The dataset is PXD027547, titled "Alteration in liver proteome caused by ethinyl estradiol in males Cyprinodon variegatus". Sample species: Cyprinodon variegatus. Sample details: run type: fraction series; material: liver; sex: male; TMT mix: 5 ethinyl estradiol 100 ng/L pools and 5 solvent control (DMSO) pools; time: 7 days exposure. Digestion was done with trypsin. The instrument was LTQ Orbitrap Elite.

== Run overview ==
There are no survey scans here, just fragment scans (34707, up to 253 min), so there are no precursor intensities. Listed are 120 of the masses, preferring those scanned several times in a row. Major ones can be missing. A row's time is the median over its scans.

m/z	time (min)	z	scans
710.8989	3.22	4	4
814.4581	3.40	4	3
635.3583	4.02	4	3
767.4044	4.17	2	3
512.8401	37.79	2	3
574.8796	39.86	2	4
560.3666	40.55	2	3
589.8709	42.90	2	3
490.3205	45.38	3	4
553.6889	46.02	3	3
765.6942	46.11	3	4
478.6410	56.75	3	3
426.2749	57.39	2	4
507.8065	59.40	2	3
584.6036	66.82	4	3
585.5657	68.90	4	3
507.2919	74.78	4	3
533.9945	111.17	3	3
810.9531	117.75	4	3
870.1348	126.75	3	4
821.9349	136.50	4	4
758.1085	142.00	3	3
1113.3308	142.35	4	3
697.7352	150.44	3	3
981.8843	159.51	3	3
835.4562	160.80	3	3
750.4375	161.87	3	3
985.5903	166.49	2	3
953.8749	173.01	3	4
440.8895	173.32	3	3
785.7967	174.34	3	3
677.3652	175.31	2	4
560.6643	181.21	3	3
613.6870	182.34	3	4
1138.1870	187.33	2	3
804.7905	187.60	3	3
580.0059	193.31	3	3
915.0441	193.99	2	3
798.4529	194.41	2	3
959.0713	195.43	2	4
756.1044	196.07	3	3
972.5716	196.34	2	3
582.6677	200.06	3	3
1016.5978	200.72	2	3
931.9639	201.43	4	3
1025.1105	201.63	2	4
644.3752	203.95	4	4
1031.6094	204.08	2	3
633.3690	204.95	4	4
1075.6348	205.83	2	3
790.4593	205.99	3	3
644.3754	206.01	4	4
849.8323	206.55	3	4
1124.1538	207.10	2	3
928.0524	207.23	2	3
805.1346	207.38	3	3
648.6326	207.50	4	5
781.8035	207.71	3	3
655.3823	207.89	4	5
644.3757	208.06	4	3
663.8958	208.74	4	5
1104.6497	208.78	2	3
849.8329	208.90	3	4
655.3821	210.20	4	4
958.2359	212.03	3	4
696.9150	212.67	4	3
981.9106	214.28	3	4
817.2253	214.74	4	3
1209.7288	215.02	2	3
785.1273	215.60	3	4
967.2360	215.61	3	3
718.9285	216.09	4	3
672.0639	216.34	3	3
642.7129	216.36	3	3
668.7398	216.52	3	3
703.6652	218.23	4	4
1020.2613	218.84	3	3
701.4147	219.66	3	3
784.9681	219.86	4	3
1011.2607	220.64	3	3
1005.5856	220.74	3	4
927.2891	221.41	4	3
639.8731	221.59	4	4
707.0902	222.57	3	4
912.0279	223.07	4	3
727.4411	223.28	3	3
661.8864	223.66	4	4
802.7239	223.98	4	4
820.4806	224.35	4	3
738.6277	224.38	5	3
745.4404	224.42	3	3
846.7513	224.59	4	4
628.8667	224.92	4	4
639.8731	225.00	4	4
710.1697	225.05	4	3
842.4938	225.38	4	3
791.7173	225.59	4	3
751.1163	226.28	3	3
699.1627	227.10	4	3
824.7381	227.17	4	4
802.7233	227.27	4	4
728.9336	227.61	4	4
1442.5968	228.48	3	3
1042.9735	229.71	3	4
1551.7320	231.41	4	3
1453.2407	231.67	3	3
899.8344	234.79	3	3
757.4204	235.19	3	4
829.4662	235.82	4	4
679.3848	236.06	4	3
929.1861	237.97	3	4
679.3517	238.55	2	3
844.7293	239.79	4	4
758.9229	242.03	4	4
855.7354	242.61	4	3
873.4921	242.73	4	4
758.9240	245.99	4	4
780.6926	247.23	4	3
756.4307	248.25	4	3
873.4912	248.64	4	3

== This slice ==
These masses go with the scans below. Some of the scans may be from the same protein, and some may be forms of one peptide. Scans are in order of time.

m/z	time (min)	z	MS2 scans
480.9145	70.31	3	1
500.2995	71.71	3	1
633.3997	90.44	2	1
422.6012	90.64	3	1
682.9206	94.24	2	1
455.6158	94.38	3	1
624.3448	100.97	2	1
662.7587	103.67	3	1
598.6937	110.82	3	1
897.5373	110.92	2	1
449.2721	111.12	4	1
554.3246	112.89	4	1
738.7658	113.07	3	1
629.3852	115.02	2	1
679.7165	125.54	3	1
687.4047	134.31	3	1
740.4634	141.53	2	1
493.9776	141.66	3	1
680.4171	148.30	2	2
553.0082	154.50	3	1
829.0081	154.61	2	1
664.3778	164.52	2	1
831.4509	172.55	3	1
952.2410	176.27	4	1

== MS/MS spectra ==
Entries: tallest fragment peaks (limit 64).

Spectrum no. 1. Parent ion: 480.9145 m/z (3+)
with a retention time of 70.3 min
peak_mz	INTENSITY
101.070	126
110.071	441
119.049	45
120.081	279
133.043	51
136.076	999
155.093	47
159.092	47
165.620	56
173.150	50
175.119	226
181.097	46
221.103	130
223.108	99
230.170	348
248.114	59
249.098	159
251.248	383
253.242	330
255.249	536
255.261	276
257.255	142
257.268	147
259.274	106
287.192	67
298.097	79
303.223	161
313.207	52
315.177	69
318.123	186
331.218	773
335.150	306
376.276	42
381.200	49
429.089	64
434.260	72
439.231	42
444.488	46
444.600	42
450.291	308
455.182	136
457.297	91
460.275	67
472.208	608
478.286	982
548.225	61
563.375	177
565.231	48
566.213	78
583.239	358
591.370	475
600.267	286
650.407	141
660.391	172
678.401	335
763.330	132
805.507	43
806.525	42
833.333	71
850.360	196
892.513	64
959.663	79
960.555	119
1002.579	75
Call: [TMT6plex]-TFLSYQHC[Carbamidomethyl]R
Match confidence: near certain, 99%
Fragment ions: immonium Q 101.070 | immonium H 110.071 | immonium F 120.081 | immonium C(cam) 133.043 | immonium Y 136.076 | y1 175.119 | whole tag 230.170 | int(HC[Carbamidomethyl]) 298.097 | a1 303.223 | y2-17 318.123 | b1 331.218 | y2 335.150 | a2 450.291 | y3-17 455.182 | b2-18 460.275 | y3 472.208 | b2 478.286 | a3 563.375 | y4-17 583.239 | b3 591.370 | y4 600.267 | a4 650.407 | b4-18 660.391 | b4 678.401 | y5 763.330 | y6-17 833.333 | y6 850.360

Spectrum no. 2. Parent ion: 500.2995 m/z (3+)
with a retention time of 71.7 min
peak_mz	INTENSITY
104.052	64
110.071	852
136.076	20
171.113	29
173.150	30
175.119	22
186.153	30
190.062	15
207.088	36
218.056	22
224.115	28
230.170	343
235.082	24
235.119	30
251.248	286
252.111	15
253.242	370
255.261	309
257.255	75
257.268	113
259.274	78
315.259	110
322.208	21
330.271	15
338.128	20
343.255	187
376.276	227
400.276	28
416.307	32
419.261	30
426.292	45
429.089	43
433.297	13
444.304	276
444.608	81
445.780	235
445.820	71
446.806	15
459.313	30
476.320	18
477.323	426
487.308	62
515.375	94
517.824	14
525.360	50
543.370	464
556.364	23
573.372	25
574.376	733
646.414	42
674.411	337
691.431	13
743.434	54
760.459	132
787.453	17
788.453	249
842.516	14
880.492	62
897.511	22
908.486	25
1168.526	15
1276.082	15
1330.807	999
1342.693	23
Call: [TMT6plex]-ITVMNHPTK[TMT6plex]
Match confidence: near certain, 99%
Fragment ions: immonium M 104.052 | immonium H 110.071 | int(NH-28) 224.115 | whole tag 230.170 | int(HP) 235.119 | int(NH) 252.111 | a1 315.259 | b1 343.255 | y1 376.276 | a2 416.307 | b2-18 426.292 | b2 444.304 | y2-18 459.313 | y2 477.323 | a3 515.375 | b3-18 525.360 | b3 543.370 | y3-18 556.364 | y3 574.376 | a4 646.414 | b4 674.411 | a5 760.459 | b5 788.453 | b6-17 908.486

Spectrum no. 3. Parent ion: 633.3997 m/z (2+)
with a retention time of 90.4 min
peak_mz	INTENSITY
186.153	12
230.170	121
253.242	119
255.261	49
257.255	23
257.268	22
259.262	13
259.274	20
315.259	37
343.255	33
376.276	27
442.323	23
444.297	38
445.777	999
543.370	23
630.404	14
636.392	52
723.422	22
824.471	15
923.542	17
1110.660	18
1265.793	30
Call: [TMT6plex]-IVTSPYK[TMT6plex]
Match confidence: near certain, 99%
Fragment ions: whole tag 230.170 | a1 315.259 | b1 343.255 | y1 376.276 | b2 442.323 | b3 543.370 | b4 630.404 | y3 636.392 | y4 723.422 | y5 824.471 | y6 923.542 | p 1265.793

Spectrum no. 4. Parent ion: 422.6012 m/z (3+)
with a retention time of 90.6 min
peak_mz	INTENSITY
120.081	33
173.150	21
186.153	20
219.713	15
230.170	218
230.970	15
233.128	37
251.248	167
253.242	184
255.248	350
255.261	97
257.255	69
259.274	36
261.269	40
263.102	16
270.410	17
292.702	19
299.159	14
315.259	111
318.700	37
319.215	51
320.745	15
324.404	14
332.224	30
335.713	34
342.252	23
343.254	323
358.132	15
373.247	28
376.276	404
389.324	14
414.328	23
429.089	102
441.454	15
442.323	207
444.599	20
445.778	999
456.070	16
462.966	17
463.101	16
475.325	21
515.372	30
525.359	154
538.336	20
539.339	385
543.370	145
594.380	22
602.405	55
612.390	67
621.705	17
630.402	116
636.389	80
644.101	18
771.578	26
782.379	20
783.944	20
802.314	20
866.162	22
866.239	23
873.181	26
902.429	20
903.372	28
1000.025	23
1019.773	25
Same neutral mass as scan 3, at another charge and at about the same time. Recurring here: that scan's b1, b2, b3, b4, y1 and y3.
Call: [TMT6plex]-IVTSPYK[TMT6plex]
Match confidence: very likely, 95%
Fragment ions: whole tag 230.170 | a1 315.259 | y3^2 318.700 | b1 343.254 | y1 376.276 | a2 414.328 | b2 442.323 | a3 515.372 | b3-18 525.359 | y2 539.339 | b3 543.370 | a4 602.405 | b4-18 612.390 | b4 630.402 | y3 636.389

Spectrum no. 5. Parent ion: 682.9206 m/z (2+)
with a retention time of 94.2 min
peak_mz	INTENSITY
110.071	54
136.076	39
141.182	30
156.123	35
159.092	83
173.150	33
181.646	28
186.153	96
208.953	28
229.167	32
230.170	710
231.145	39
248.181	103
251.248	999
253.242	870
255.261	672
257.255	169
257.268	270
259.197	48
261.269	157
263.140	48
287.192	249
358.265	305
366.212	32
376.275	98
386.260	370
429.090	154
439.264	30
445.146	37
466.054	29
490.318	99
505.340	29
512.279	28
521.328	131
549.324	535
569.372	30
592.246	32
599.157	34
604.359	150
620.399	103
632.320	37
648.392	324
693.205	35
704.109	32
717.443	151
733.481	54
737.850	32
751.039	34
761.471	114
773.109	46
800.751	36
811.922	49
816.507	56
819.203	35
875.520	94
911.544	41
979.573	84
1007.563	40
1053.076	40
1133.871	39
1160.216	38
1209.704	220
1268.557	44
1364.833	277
Call: [TMT6plex]-GVYVLNNK[TMT6plex]
Match confidence: near certain, 99%
Fragment ions: immonium Y 136.076 | whole tag 230.170 | a1 259.197 | b1 287.192 | a2 358.265 | y1 376.275 | b2 386.260 | y2 490.318 | a3 521.328 | b3 549.324 | y3 604.359 | a4 620.399 | b4 648.392 | y4 717.443 | a5 733.481 | b5 761.471 | y5 816.507 | b6 875.520 | y6 979.573 | p 1364.833

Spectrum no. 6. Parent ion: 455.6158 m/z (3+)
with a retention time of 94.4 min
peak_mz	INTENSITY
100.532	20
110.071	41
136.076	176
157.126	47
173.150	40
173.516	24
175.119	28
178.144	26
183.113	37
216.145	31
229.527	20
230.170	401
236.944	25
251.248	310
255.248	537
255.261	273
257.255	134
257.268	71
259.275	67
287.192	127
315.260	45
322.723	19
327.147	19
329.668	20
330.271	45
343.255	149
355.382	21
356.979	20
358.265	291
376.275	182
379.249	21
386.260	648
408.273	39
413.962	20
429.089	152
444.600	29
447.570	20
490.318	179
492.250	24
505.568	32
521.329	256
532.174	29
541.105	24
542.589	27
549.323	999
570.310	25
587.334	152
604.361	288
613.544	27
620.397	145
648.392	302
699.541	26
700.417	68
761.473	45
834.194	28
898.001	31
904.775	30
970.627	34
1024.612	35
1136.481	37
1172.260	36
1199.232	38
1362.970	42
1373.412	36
The same neutral mass as scan 5, in a different charge state and at about the same time. Shared peaks include scan 5's b1, b2, b3, b4, b5, y1, y2 and y3.
Call: [TMT6plex]-GVYVLNNK[TMT6plex]
Match confidence: near certain, 99%
Fragment ions: immonium Y 136.076 | whole tag 230.170 | b1 287.192 | a2 358.265 | y1 376.275 | b2 386.260 | y2 490.318 | a3 521.329 | b3 549.323 | y3-17 587.334 | y3 604.361 | a4 620.397 | b4 648.392 | y4-17 700.417 | b5 761.473

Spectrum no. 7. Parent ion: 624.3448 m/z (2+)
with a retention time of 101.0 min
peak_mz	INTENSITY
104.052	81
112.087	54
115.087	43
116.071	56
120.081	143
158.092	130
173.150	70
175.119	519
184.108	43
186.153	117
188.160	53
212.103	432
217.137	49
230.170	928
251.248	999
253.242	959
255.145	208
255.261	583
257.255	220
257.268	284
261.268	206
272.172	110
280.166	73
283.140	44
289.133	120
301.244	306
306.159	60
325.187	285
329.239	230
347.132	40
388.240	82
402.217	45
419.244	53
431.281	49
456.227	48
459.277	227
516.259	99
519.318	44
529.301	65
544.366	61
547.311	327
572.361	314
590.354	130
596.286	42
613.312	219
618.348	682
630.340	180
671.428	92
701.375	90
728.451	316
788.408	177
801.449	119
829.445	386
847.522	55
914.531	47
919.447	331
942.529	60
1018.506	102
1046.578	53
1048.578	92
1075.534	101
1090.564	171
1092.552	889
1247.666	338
Call: [TMT6plex]-VMSAPNLMR
Match confidence: near certain, 99%
Fragment ions: immonium M 104.052 | immonium R-17 112.087 | y1-17 158.092 | y1 175.119 | whole tag 230.170 | int(APN) 283.140 | y2-17 289.133 | a1 301.244 | y2 306.159 | int(PNL) 325.187 | b1 329.239 | y3-17 402.217 | y3 419.244 | int(PNLM) 456.227 | y4-17 516.259 | a3 519.318 | b3-18 529.301 | b3 547.311 | a4 590.354 | y5-17 613.312 | b4 618.348 | y5 630.340 | y6 701.375 | y7 788.408 | a6 801.449 | b6 829.445 | a7 914.531 | y8 919.447 | b7 942.529
Apparently also in the isolation window: [TMT6plex]-GTALVGFTPR, 2+, precursor 624.37. Ions: y2 272.172 | b2 388.240 | b3 459.277 | b4 572.361 | b5 671.428 | b6 728.451

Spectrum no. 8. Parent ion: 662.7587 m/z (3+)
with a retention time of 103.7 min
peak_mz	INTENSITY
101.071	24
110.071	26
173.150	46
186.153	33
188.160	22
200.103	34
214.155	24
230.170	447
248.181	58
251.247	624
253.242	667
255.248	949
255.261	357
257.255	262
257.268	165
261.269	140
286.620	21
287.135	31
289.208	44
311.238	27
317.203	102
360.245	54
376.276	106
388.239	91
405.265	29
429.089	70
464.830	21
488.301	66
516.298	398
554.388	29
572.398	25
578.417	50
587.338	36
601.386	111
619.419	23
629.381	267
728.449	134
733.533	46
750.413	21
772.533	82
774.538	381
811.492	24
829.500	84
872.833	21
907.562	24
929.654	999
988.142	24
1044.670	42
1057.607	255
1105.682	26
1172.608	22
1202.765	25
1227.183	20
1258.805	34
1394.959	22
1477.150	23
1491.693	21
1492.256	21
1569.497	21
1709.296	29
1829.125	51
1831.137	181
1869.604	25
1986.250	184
Call: [TMT6plex]-SAQIVTLDPVK[TMT6plex]K[TMT6plex]
Match confidence: near certain, 99%
Fragment ions: immonium Q 101.071 | whole tag 230.170 | a1 289.208 | b1 317.203 | a2 360.245 | y1 376.276 | b2 388.239 | a3 488.301 | b3 516.298 | int(PVK[TMT6plex]) 554.388 | a4 601.386 | b4 629.381 | b5 728.449 | y2 733.533 | b6-18 811.492 | b6 829.500 | y4 929.654 | b8 1057.607 | y7 1258.805 | p 1986.250

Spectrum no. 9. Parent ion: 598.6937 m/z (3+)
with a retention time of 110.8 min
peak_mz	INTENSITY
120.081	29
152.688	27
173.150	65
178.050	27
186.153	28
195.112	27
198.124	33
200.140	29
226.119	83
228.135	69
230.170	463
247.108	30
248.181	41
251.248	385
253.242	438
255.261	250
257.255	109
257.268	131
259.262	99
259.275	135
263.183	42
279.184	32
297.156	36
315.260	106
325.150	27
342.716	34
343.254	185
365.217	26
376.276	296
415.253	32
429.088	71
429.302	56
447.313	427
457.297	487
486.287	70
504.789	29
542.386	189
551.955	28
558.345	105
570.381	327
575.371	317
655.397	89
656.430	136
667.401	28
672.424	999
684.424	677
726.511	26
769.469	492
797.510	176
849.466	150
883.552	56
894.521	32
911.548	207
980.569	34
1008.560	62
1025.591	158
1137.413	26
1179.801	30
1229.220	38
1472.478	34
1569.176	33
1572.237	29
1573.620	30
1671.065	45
Call: [TMT6plex]-INLNLNNPPQAK[TMT6plex]
Match confidence: near certain, 99%
Fragment ions: int(PP) 195.112 | int(PQ-28) 198.124 | int(NL-28) 200.140 | int(PQ) 226.119 | int(NL) 228.135 | whole tag 230.170 | int(PQA) 297.156 | a1 315.260 | b1 343.254 | y1 376.276 | a2 429.302 | y2 447.313 | b2 457.297 | a3 542.386 | y3-17 558.345 | b3 570.381 | y3 575.371 | y4-17 655.397 | a4 656.430 | b4-17 667.401 | y4 672.424 | b4 684.424 | y5 769.469 | b5 797.510 | a6 883.552 | b6-17 894.521 | b6 911.548 | b7-17 1008.560 | b7 1025.591

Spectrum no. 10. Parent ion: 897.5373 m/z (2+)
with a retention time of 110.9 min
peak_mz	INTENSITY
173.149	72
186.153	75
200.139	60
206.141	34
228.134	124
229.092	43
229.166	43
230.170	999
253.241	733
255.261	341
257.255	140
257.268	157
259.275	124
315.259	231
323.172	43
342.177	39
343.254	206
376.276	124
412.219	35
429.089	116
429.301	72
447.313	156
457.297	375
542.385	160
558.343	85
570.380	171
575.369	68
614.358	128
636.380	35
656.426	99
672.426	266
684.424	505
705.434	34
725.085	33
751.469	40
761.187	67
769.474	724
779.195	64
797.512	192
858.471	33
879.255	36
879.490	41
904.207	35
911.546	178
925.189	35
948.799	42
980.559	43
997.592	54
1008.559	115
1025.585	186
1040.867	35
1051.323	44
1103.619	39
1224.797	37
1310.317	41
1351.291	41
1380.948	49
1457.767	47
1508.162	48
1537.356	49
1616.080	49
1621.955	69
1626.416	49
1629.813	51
The same neutral mass as scan 9, in a different charge state and at about the same time. Recurring here: scan 9's b5, b6, b7, y1, y2, y3, y4 and y5.
Call: [TMT6plex]-INLNLNNPPQAK[TMT6plex]
Match confidence: near certain, 99%
Fragment ions: int(NL-28) 200.139 | int(NL) 228.134 | int(NN) 229.092 | whole tag 230.170 | a1 315.259 | int(PPQ) 323.172 | int(NLN) 342.177 | b1 343.254 | y1 376.276 | a2 429.301 | y2 447.313 | b2 457.297 | a3 542.385 | y3-17 558.343 | b3 570.380 | y3 575.369 | a4 656.426 | y4 672.426 | b4 684.424 | y5 769.474 | b5 797.512 | b6 911.546 | a7 997.592 | b7-17 1008.559 | b7 1025.585

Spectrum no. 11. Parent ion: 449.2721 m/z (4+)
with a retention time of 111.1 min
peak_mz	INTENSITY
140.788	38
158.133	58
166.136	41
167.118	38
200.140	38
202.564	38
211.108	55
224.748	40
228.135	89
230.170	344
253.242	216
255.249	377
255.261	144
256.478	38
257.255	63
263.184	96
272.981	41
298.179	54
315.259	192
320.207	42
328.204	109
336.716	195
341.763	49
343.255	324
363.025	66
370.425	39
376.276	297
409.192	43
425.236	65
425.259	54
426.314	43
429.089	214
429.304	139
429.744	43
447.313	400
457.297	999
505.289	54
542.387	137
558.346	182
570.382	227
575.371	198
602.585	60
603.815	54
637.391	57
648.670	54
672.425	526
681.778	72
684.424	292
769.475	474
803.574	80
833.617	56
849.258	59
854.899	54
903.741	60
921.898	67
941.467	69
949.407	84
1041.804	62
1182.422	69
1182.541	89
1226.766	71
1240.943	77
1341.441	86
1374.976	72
The same neutral mass as scan 9, in a different charge state and at about the same time. The peaks in common include that scan's b2, b3, b4, y1, y2, y3, y4 and y5.
Call: [TMT6plex]-INLNLNNPPQAK[TMT6plex]
Match confidence: near certain, 99%
Fragment ions: int(NL-28) 200.140 | int(NL) 228.135 | whole tag 230.170 | a1 315.259 | y4-17^2 328.204 | y4^2 336.716 | b1 343.255 | y1 376.276 | a2 429.304 | y2 447.313 | b2 457.297 | a3 542.387 | y3-17 558.346 | b3 570.382 | y3 575.371 | y4 672.425 | b4 684.424 | y5 769.475

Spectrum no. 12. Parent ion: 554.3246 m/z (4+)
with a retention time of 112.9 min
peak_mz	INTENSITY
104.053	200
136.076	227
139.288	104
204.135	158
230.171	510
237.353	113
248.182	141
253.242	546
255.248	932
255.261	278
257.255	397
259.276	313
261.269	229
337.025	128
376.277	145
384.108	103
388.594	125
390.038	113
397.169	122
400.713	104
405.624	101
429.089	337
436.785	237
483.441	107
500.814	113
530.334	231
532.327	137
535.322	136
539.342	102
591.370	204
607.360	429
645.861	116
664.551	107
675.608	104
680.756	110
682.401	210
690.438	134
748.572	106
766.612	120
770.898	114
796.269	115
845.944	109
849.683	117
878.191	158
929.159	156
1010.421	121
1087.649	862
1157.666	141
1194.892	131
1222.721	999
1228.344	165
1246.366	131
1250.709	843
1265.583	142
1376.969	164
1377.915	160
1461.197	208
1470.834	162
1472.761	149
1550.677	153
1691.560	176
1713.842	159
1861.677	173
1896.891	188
Call: [TMT6plex]-LGK[TMT6plex]DQSYLIMGSSK[TMT6plex]
Match confidence: near certain, 99%
Fragment ions: immonium M 104.053 | immonium Y 136.076 | whole tag 230.171 | y1 376.277 | b4^2 436.785 | b5^2 500.814 | y3-18 532.327 | b6-18^2 535.322 | y4 607.360 | b8^2 682.401 | b6 1087.649 | a7 1222.721 | b7 1250.709

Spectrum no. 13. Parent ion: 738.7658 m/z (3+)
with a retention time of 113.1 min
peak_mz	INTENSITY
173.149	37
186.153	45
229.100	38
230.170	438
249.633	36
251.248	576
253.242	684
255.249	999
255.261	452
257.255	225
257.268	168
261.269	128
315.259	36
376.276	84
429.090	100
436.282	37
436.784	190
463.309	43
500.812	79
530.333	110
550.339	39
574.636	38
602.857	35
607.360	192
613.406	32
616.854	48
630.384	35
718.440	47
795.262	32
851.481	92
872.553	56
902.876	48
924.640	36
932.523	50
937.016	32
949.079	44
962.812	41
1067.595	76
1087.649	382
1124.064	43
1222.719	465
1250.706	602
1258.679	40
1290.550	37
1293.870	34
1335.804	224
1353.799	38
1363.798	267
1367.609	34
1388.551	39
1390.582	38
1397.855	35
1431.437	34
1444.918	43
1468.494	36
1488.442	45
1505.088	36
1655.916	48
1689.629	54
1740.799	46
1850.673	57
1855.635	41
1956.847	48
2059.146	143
The same neutral mass as scan 12, at another charge and at about the same time. The peaks in common include scan 12's b4^2, b5^2, b6, b7, y1 and y4.
Call: [TMT6plex]-LGK[TMT6plex]DQSYLIMGSSK[TMT6plex]
Match confidence: near certain, 99%
Fragment ions: whole tag 230.170 | a1 315.259 | y1 376.276 | b4^2 436.784 | y2 463.309 | b5^2 500.812 | y3 550.339 | y4 607.360 | b7-18^2 616.854 | y6 851.481 | b4 872.553 | b6 1087.649 | a7 1222.719 | b7 1250.706 | a8 1335.804 | b8 1363.798

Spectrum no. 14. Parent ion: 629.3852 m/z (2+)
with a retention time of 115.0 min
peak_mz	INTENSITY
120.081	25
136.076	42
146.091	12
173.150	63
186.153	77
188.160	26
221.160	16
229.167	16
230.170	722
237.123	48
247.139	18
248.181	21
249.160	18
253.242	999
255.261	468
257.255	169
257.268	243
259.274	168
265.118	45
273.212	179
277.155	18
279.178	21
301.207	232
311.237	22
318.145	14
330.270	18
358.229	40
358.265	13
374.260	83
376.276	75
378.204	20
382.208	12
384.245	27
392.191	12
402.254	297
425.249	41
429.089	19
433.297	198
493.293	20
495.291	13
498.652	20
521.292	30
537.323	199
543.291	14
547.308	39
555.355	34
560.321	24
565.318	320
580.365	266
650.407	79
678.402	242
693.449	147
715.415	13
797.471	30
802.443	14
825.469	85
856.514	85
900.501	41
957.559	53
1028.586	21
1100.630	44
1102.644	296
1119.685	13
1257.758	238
Call: [TMT6plex]-ATYLFGK[TMT6plex]
Match confidence: near certain, 99%
Fragment ions: immonium F 120.081 | immonium Y 136.076 | whole tag 230.170 | a1 273.212 | b1 301.207 | y1-18 358.265 | a2 374.260 | y1 376.276 | int(TYL) 378.204 | b2-18 384.245 | b2 402.254 | y2 433.297 | a3 537.323 | b3-18 547.308 | b3 565.318 | y3 580.365 | a4 650.407 | b4 678.402 | y4 693.449 | a5 797.471 | b5 825.469 | y5 856.514 | y6 957.559 | p 1257.758

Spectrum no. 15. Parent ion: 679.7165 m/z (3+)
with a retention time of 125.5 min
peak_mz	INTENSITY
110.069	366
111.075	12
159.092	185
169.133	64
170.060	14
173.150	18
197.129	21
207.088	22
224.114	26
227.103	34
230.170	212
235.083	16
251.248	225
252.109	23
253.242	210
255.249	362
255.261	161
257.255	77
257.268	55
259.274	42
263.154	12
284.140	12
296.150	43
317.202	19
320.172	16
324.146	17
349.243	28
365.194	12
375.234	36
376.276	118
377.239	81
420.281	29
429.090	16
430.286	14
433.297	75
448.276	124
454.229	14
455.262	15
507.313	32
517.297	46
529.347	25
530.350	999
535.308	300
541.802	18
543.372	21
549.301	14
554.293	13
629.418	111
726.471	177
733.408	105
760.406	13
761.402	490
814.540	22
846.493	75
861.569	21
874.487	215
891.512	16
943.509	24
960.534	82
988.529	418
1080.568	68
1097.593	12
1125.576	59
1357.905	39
Call: [TMT6plex]-FASPELNHWPVPGK[TMT6plex]
Match confidence: near certain, 99%
Fragment ions: immonium H 110.069 | immonium W 159.092 | int(PV-28) 169.133 | int(PV) 197.129 | int(NH-28) 224.114 | int(PE) 227.103 | whole tag 230.170 | int(NH) 252.109 | int(WP) 284.140 | int(HW-28) 296.150 | int(HW) 324.146 | a1 349.243 | int(LNH) 365.194 | y1 376.276 | b1 377.239 | a2 420.281 | y2 433.297 | b2 448.276 | int(PELN) 454.229 | a3 507.313 | b3-18 517.297 | y3 530.350 | b3 535.308 | b8-18^2 554.293 | y4 629.418 | y5 726.471 | a5 733.408 | b5 761.402 | a6 846.493 | b6 874.487 | a7 960.534 | b7 988.529

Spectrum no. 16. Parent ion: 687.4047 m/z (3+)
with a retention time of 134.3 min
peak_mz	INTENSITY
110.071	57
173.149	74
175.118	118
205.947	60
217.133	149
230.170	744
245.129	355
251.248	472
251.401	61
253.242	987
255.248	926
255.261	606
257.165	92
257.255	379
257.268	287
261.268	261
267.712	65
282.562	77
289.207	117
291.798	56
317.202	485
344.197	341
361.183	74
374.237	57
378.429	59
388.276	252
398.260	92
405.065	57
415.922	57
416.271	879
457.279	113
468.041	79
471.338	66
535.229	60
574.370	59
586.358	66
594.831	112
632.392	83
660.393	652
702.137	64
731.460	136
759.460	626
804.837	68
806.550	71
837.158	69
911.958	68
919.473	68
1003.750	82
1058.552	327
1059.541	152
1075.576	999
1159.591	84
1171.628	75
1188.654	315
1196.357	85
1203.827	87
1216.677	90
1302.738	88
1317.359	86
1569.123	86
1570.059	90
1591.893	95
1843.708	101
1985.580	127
Call: [TMT6plex]-SVPFVIIPMK[TMT6plex]EGER
Match confidence: near certain, 99%
Fragment ions: y1 175.118 | whole tag 230.170 | a1 289.207 | b1 317.202 | int(VPF) 344.197 | y3 361.183 | a2 388.276 | b2-18 398.260 | b2 416.271 | int(PFVI) 457.279 | int(PMK[TMT6plex]) 586.358 | y8^2 594.831 | a4 632.392 | b4 660.393 | a5 731.460 | b5 759.460 | y7-17 1058.552 | y7 1075.576 | y8-17 1171.628 | y8 1188.654

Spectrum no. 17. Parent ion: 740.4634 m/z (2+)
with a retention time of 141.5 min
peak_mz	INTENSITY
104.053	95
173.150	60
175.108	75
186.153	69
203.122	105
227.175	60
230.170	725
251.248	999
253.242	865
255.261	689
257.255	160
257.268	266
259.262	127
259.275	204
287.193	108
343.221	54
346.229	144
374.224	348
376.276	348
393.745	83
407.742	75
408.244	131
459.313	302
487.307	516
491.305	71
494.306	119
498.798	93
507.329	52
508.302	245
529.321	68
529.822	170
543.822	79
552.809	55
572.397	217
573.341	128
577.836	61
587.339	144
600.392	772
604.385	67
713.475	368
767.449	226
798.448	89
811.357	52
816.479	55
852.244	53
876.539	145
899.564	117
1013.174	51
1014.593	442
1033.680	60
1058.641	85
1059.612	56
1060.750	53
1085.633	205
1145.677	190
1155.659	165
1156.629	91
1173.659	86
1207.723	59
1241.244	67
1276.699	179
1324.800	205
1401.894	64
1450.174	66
Call: [TMT6plex]-GSLIIYLDK[TMT6plex]
Match confidence: near certain, 99%
Fragment ions: whole tag 230.170 | b1 287.193 | a2 346.229 | b2 374.224 | y1 376.276 | a3 459.313 | b3 487.307 | y2 491.305 | a4 572.397 | b4 600.392 | y3 604.385 | b5 713.475 | y4 767.449 | b6 876.539

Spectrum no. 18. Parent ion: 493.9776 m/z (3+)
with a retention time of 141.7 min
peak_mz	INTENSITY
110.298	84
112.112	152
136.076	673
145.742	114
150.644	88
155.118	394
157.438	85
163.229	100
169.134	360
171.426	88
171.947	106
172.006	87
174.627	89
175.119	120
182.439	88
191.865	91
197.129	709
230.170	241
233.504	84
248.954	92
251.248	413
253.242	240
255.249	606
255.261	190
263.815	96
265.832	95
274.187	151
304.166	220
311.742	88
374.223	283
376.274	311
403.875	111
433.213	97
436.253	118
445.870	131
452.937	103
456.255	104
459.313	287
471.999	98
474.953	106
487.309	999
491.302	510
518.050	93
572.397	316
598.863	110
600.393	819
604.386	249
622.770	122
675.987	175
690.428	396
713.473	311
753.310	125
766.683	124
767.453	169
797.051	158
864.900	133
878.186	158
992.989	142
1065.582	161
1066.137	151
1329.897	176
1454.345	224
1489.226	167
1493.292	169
Same neutral mass as scan 17, at another charge and at about the same time. Recurring here: scan 17's b2, b3, b4, b5, y1, y2, y3 and y4.
Call: [TMT6plex]-GSLIIYLDK[TMT6plex]
Match confidence: near certain, 99%
Fragment ions: immonium Y 136.076 | whole tag 230.170 | b2 374.223 | y1 376.274 | a3 459.313 | b3 487.309 | y2 491.302 | a4 572.397 | b4 600.393 | y3 604.386 | b5 713.473 | y4 767.453

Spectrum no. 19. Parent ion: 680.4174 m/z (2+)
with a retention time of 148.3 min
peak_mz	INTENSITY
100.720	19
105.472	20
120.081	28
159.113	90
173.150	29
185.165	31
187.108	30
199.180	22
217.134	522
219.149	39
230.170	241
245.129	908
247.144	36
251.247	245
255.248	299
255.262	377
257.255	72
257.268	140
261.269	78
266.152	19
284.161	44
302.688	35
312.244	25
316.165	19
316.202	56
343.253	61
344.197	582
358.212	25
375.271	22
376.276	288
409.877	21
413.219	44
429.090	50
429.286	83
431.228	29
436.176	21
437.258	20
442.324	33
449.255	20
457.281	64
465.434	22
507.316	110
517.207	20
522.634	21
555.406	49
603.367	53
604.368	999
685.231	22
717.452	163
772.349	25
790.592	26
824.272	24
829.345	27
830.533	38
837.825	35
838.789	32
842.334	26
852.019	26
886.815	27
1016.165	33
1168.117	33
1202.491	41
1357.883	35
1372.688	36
Call: SVPFVIIPMK[TMT6plex]
Match confidence: near certain, 99%
Fragment ions: immonium F 120.081 | a2 159.113 | b2 187.108 | whole tag 230.170 | b3-18 266.152 | b3 284.161 | int(VPF) 344.197 | y1 376.276 | b4-18 413.219 | b4 431.228 | int(PFVI) 457.281 | y2 507.316 | y3 604.368 | y4 717.452 | y5 830.533

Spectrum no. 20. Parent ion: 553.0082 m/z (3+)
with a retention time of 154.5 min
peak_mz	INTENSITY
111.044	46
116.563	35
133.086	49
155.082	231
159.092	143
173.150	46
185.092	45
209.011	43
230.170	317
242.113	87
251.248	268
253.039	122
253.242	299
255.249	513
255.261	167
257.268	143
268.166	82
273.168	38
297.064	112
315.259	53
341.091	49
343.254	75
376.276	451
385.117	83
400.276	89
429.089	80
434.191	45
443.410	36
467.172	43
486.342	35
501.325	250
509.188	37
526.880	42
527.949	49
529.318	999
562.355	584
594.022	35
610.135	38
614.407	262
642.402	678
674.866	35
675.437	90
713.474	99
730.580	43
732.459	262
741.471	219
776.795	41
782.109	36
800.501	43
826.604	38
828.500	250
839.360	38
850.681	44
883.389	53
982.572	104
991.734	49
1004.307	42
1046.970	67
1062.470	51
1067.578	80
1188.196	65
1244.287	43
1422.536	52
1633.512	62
Call: [TMT6plex]-LGEIVSPGLWK[TMT6plex]
Match confidence: near certain, 99%
Fragment ions: int(PG) 155.082 | immonium W 159.092 | int(SP) 185.092 | whole tag 230.170 | int(SPG) 242.113 | int(PGL) 268.166 | y2-17^2 273.168 | a1 315.259 | b1 343.254 | y1 376.276 | b2 400.276 | a3 501.325 | b3 529.318 | y2 562.355 | a4 614.407 | b4 642.402 | y3 675.437 | a5 713.474 | y4 732.459 | b5 741.471 | b6 828.500 | b8 982.572

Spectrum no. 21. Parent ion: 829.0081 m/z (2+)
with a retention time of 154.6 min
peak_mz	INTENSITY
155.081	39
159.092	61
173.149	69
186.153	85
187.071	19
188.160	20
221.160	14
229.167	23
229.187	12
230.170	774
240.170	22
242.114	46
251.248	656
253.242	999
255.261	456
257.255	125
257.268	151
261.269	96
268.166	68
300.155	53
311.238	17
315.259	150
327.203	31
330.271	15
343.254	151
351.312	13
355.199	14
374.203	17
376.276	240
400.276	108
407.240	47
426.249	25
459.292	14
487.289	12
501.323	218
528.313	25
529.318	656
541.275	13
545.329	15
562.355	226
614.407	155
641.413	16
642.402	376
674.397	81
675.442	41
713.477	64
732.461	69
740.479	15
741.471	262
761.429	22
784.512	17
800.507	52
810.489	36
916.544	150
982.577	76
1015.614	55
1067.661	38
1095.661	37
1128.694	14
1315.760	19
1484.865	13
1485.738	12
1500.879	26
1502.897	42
Same neutral mass as scan 20, in a different charge state and at about the same time. Recurring here: scan 20's b3, b4, b5, b8, y1, y2, y3 and y4.
Call: [TMT6plex]-LGEIVSPGLWK[TMT6plex]
Match confidence: near certain, 99%
Fragment ions: immonium W 159.092 | whole tag 230.170 | int(SPG) 242.114 | int(PGL) 268.166 | int(GEI) 300.155 | a1 315.259 | b1 343.254 | int(SPGL) 355.199 | y1 376.276 | b2 400.276 | a3 501.323 | b3 529.318 | y2-17 545.329 | y2 562.355 | a4 614.407 | b4 642.402 | y3 675.442 | a5 713.477 | y4 732.461 | b5 741.471 | b6-18 810.489 | y6 916.544 | b8 982.577 | y7 1015.614 | a9 1067.661 | b9 1095.661 | y8 1128.694

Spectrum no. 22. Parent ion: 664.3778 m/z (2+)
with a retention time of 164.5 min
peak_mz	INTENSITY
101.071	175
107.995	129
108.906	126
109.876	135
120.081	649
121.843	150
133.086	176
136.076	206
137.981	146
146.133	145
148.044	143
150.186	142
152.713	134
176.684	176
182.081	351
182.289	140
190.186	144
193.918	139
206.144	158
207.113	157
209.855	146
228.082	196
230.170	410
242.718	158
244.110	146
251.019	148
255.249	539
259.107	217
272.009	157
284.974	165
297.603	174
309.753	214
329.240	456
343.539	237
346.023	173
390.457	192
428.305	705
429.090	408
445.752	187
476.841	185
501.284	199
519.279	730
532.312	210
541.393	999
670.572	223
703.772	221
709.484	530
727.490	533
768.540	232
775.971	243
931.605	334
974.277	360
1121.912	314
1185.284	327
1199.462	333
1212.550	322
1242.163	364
Call: [TMT6plex]-VVLVSFQSGY
Match confidence: near certain, 98%
Fragment ions: immonium Q 101.071 | immonium F 120.081 | immonium Y 136.076 | y1 182.081 | whole tag 230.170 | b1 329.240 | b2 428.305 | b3 541.393 | b5-18 709.484 | b5 727.490

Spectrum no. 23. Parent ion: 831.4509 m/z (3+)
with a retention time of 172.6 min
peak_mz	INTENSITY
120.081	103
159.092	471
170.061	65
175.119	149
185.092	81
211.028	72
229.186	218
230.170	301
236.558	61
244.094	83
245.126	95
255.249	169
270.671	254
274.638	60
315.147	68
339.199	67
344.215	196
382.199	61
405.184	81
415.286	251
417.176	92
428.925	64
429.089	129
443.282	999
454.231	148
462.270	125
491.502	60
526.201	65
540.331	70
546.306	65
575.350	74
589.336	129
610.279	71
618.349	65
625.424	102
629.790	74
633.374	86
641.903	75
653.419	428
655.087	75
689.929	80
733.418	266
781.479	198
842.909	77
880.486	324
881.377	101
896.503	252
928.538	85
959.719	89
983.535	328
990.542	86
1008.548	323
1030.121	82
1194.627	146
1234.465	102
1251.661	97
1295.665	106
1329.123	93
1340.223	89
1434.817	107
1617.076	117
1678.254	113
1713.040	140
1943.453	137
Call: [TMT6plex]-NVPLQDSITTWQFTGISLSR
Match confidence: near certain, 99%
Fragment ions: immonium F 120.081 | immonium W 159.092 | y1 175.119 | whole tag 230.170 | int(QD) 244.094 | y2-17 245.126 | int(WQ) 315.147 | b1 344.215 | a2 415.286 | b2 443.282 | int(PLQD) 454.231 | y4 462.270 | b3 540.331 | y5 575.350 | a4 625.424 | b4 653.419 | y7 733.418 | b5 781.479 | y8 880.486 | b6 896.503 | b7 983.535 | y9-18 990.542 | y9 1008.548 | y10 1194.627 | y11 1295.665

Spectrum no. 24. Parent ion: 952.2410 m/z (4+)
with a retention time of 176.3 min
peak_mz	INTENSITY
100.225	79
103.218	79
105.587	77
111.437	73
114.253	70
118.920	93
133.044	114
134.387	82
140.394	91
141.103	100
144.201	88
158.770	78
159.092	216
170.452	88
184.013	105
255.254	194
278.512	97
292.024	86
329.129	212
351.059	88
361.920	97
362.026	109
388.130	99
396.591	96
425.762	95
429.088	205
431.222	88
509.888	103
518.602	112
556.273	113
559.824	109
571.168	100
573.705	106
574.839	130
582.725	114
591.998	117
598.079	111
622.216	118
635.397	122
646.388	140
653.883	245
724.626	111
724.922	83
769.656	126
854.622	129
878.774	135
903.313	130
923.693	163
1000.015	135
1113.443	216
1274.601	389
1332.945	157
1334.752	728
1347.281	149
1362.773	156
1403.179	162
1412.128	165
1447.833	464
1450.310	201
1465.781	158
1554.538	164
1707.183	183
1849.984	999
Call: [TMT6plex]-TK[TMT6plex]FPESWLWTDIQLPAC[Carbamidomethyl]PAGNC[Carbamidomethyl]EATSLVR
Match confidence: toss-up, 60%
Not ruled out: other, toss-up, 40%
Fragment ions: immonium C(cam) 133.044 | immonium W 159.092 | int(PAC[Carbamidomethyl]) 329.129 | b6^2 574.839 | y6 646.388 | b7 1334.752 | b8 1447.833 | b11 1849.984

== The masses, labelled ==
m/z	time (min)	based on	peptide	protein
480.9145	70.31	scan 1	[TMT6plex]-TFLSYQHC[Carbamidomethyl]R	Complement C3-like (A0A3Q2EAS2)
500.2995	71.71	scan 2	[TMT6plex]-ITVMNHPTK[TMT6plex]	Complement C3-like (A0A3Q2EAS2)
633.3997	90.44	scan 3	[TMT6plex]-IVTSPYK[TMT6plex]	Complement C3-like (A0A3Q2EAS2)
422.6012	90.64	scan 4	[TMT6plex]-IVTSPYK[TMT6plex]	Complement C3-like (A0A3Q2EAS2)
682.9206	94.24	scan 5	[TMT6plex]-GVYVLNNK[TMT6plex]	Complement C3-like (A0A3Q2EAS2)
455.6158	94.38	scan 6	[TMT6plex]-GVYVLNNK[TMT6plex]	Complement C3-like (A0A3Q2EAS2)
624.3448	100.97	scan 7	[TMT6plex]-VMSAPNLMR	Complement C3-like (A0A3Q2EAS2)
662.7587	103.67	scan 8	[TMT6plex]-SAQIVTLDPVK[TMT6plex]K[TMT6plex]	Complement C3-like (A0A3Q2EAS2)
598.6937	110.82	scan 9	[TMT6plex]-INLNLNNPPQAK[TMT6plex]	Complement C3-like (A0A3Q2EAS2)
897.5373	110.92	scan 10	[TMT6plex]-INLNLNNPPQAK[TMT6plex]	Complement C3-like (A0A3Q2EAS2)
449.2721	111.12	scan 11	[TMT6plex]-INLNLNNPPQAK[TMT6plex]	Complement C3-like (A0A3Q2EAS2)
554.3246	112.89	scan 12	[TMT6plex]-LGK[TMT6plex]DQSYLIMGSSK[TMT6plex]	Complement C3-like (A0A3Q2EAS2)
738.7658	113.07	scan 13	[TMT6plex]-LGK[TMT6plex]DQSYLIMGSSK[TMT6plex]	Complement C3-like (A0A3Q2EAS2)
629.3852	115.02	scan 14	[TMT6plex]-ATYLFGK[TMT6plex]	Complement C3-like (A0A3Q2EAS2)
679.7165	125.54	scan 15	[TMT6plex]-FASPELNHWPVPGK[TMT6plex]	Complement C3-like (A0A3Q2EAS2)
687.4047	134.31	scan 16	[TMT6plex]-SVPFVIIPMK[TMT6plex]EGER	Complement C3-like (A0A3Q2EAS2)
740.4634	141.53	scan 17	[TMT6plex]-GSLIIYLDK[TMT6plex]	Complement C3-like (A0A3Q2EAS2)
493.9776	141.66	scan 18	[TMT6plex]-GSLIIYLDK[TMT6plex]	Complement C3-like (A0A3Q2EAS2)
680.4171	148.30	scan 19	SVPFVIIPMK[TMT6plex]	Complement C3-like (A0A3Q2EAS2)
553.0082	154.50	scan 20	[TMT6plex]-LGEIVSPGLWK[TMT6plex]	Complement C3-like (A0A3Q2EAS2)
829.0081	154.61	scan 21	[TMT6plex]-LGEIVSPGLWK[TMT6plex]	Complement C3-like (A0A3Q2EAS2)
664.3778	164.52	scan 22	[TMT6plex]-VVLVSFQSGY	Complement C3-like (A0A3Q2EAS2)
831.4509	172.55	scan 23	[TMT6plex]-NVPLQDSITTWQFTGISLSR	Complement C3-like (A0A3Q2EAS2)
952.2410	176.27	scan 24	[TMT6plex]-TK[TMT6plex]FPESWLWTDIQLPAC[Carbamidomethyl]PAGNC[Carbamidomethyl]EATSLVR (uncertain)	Complement C3-like (A0A3Q2EAS2), if the peptide is right

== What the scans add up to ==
- Scans 1, 2, 3, 4, 5, 6, 7, 8, 9, 10, 11, 12, 13, 14, 15, 16, 17, 18, 19, 20, 21, 22 and 23: 16 peptides of Complement C3-like (A0A3Q2EAS2). These scans cover residues 28-36, 60-68, 122-131, 203-213, 264-270, 353-359, 475-486, 593-600, 785-804, 887-900, 932-943, 1200-1213, 1427-1435, 1571-1579 and 1584-1597 of its 1653 residues. Scan 24 may belong here too.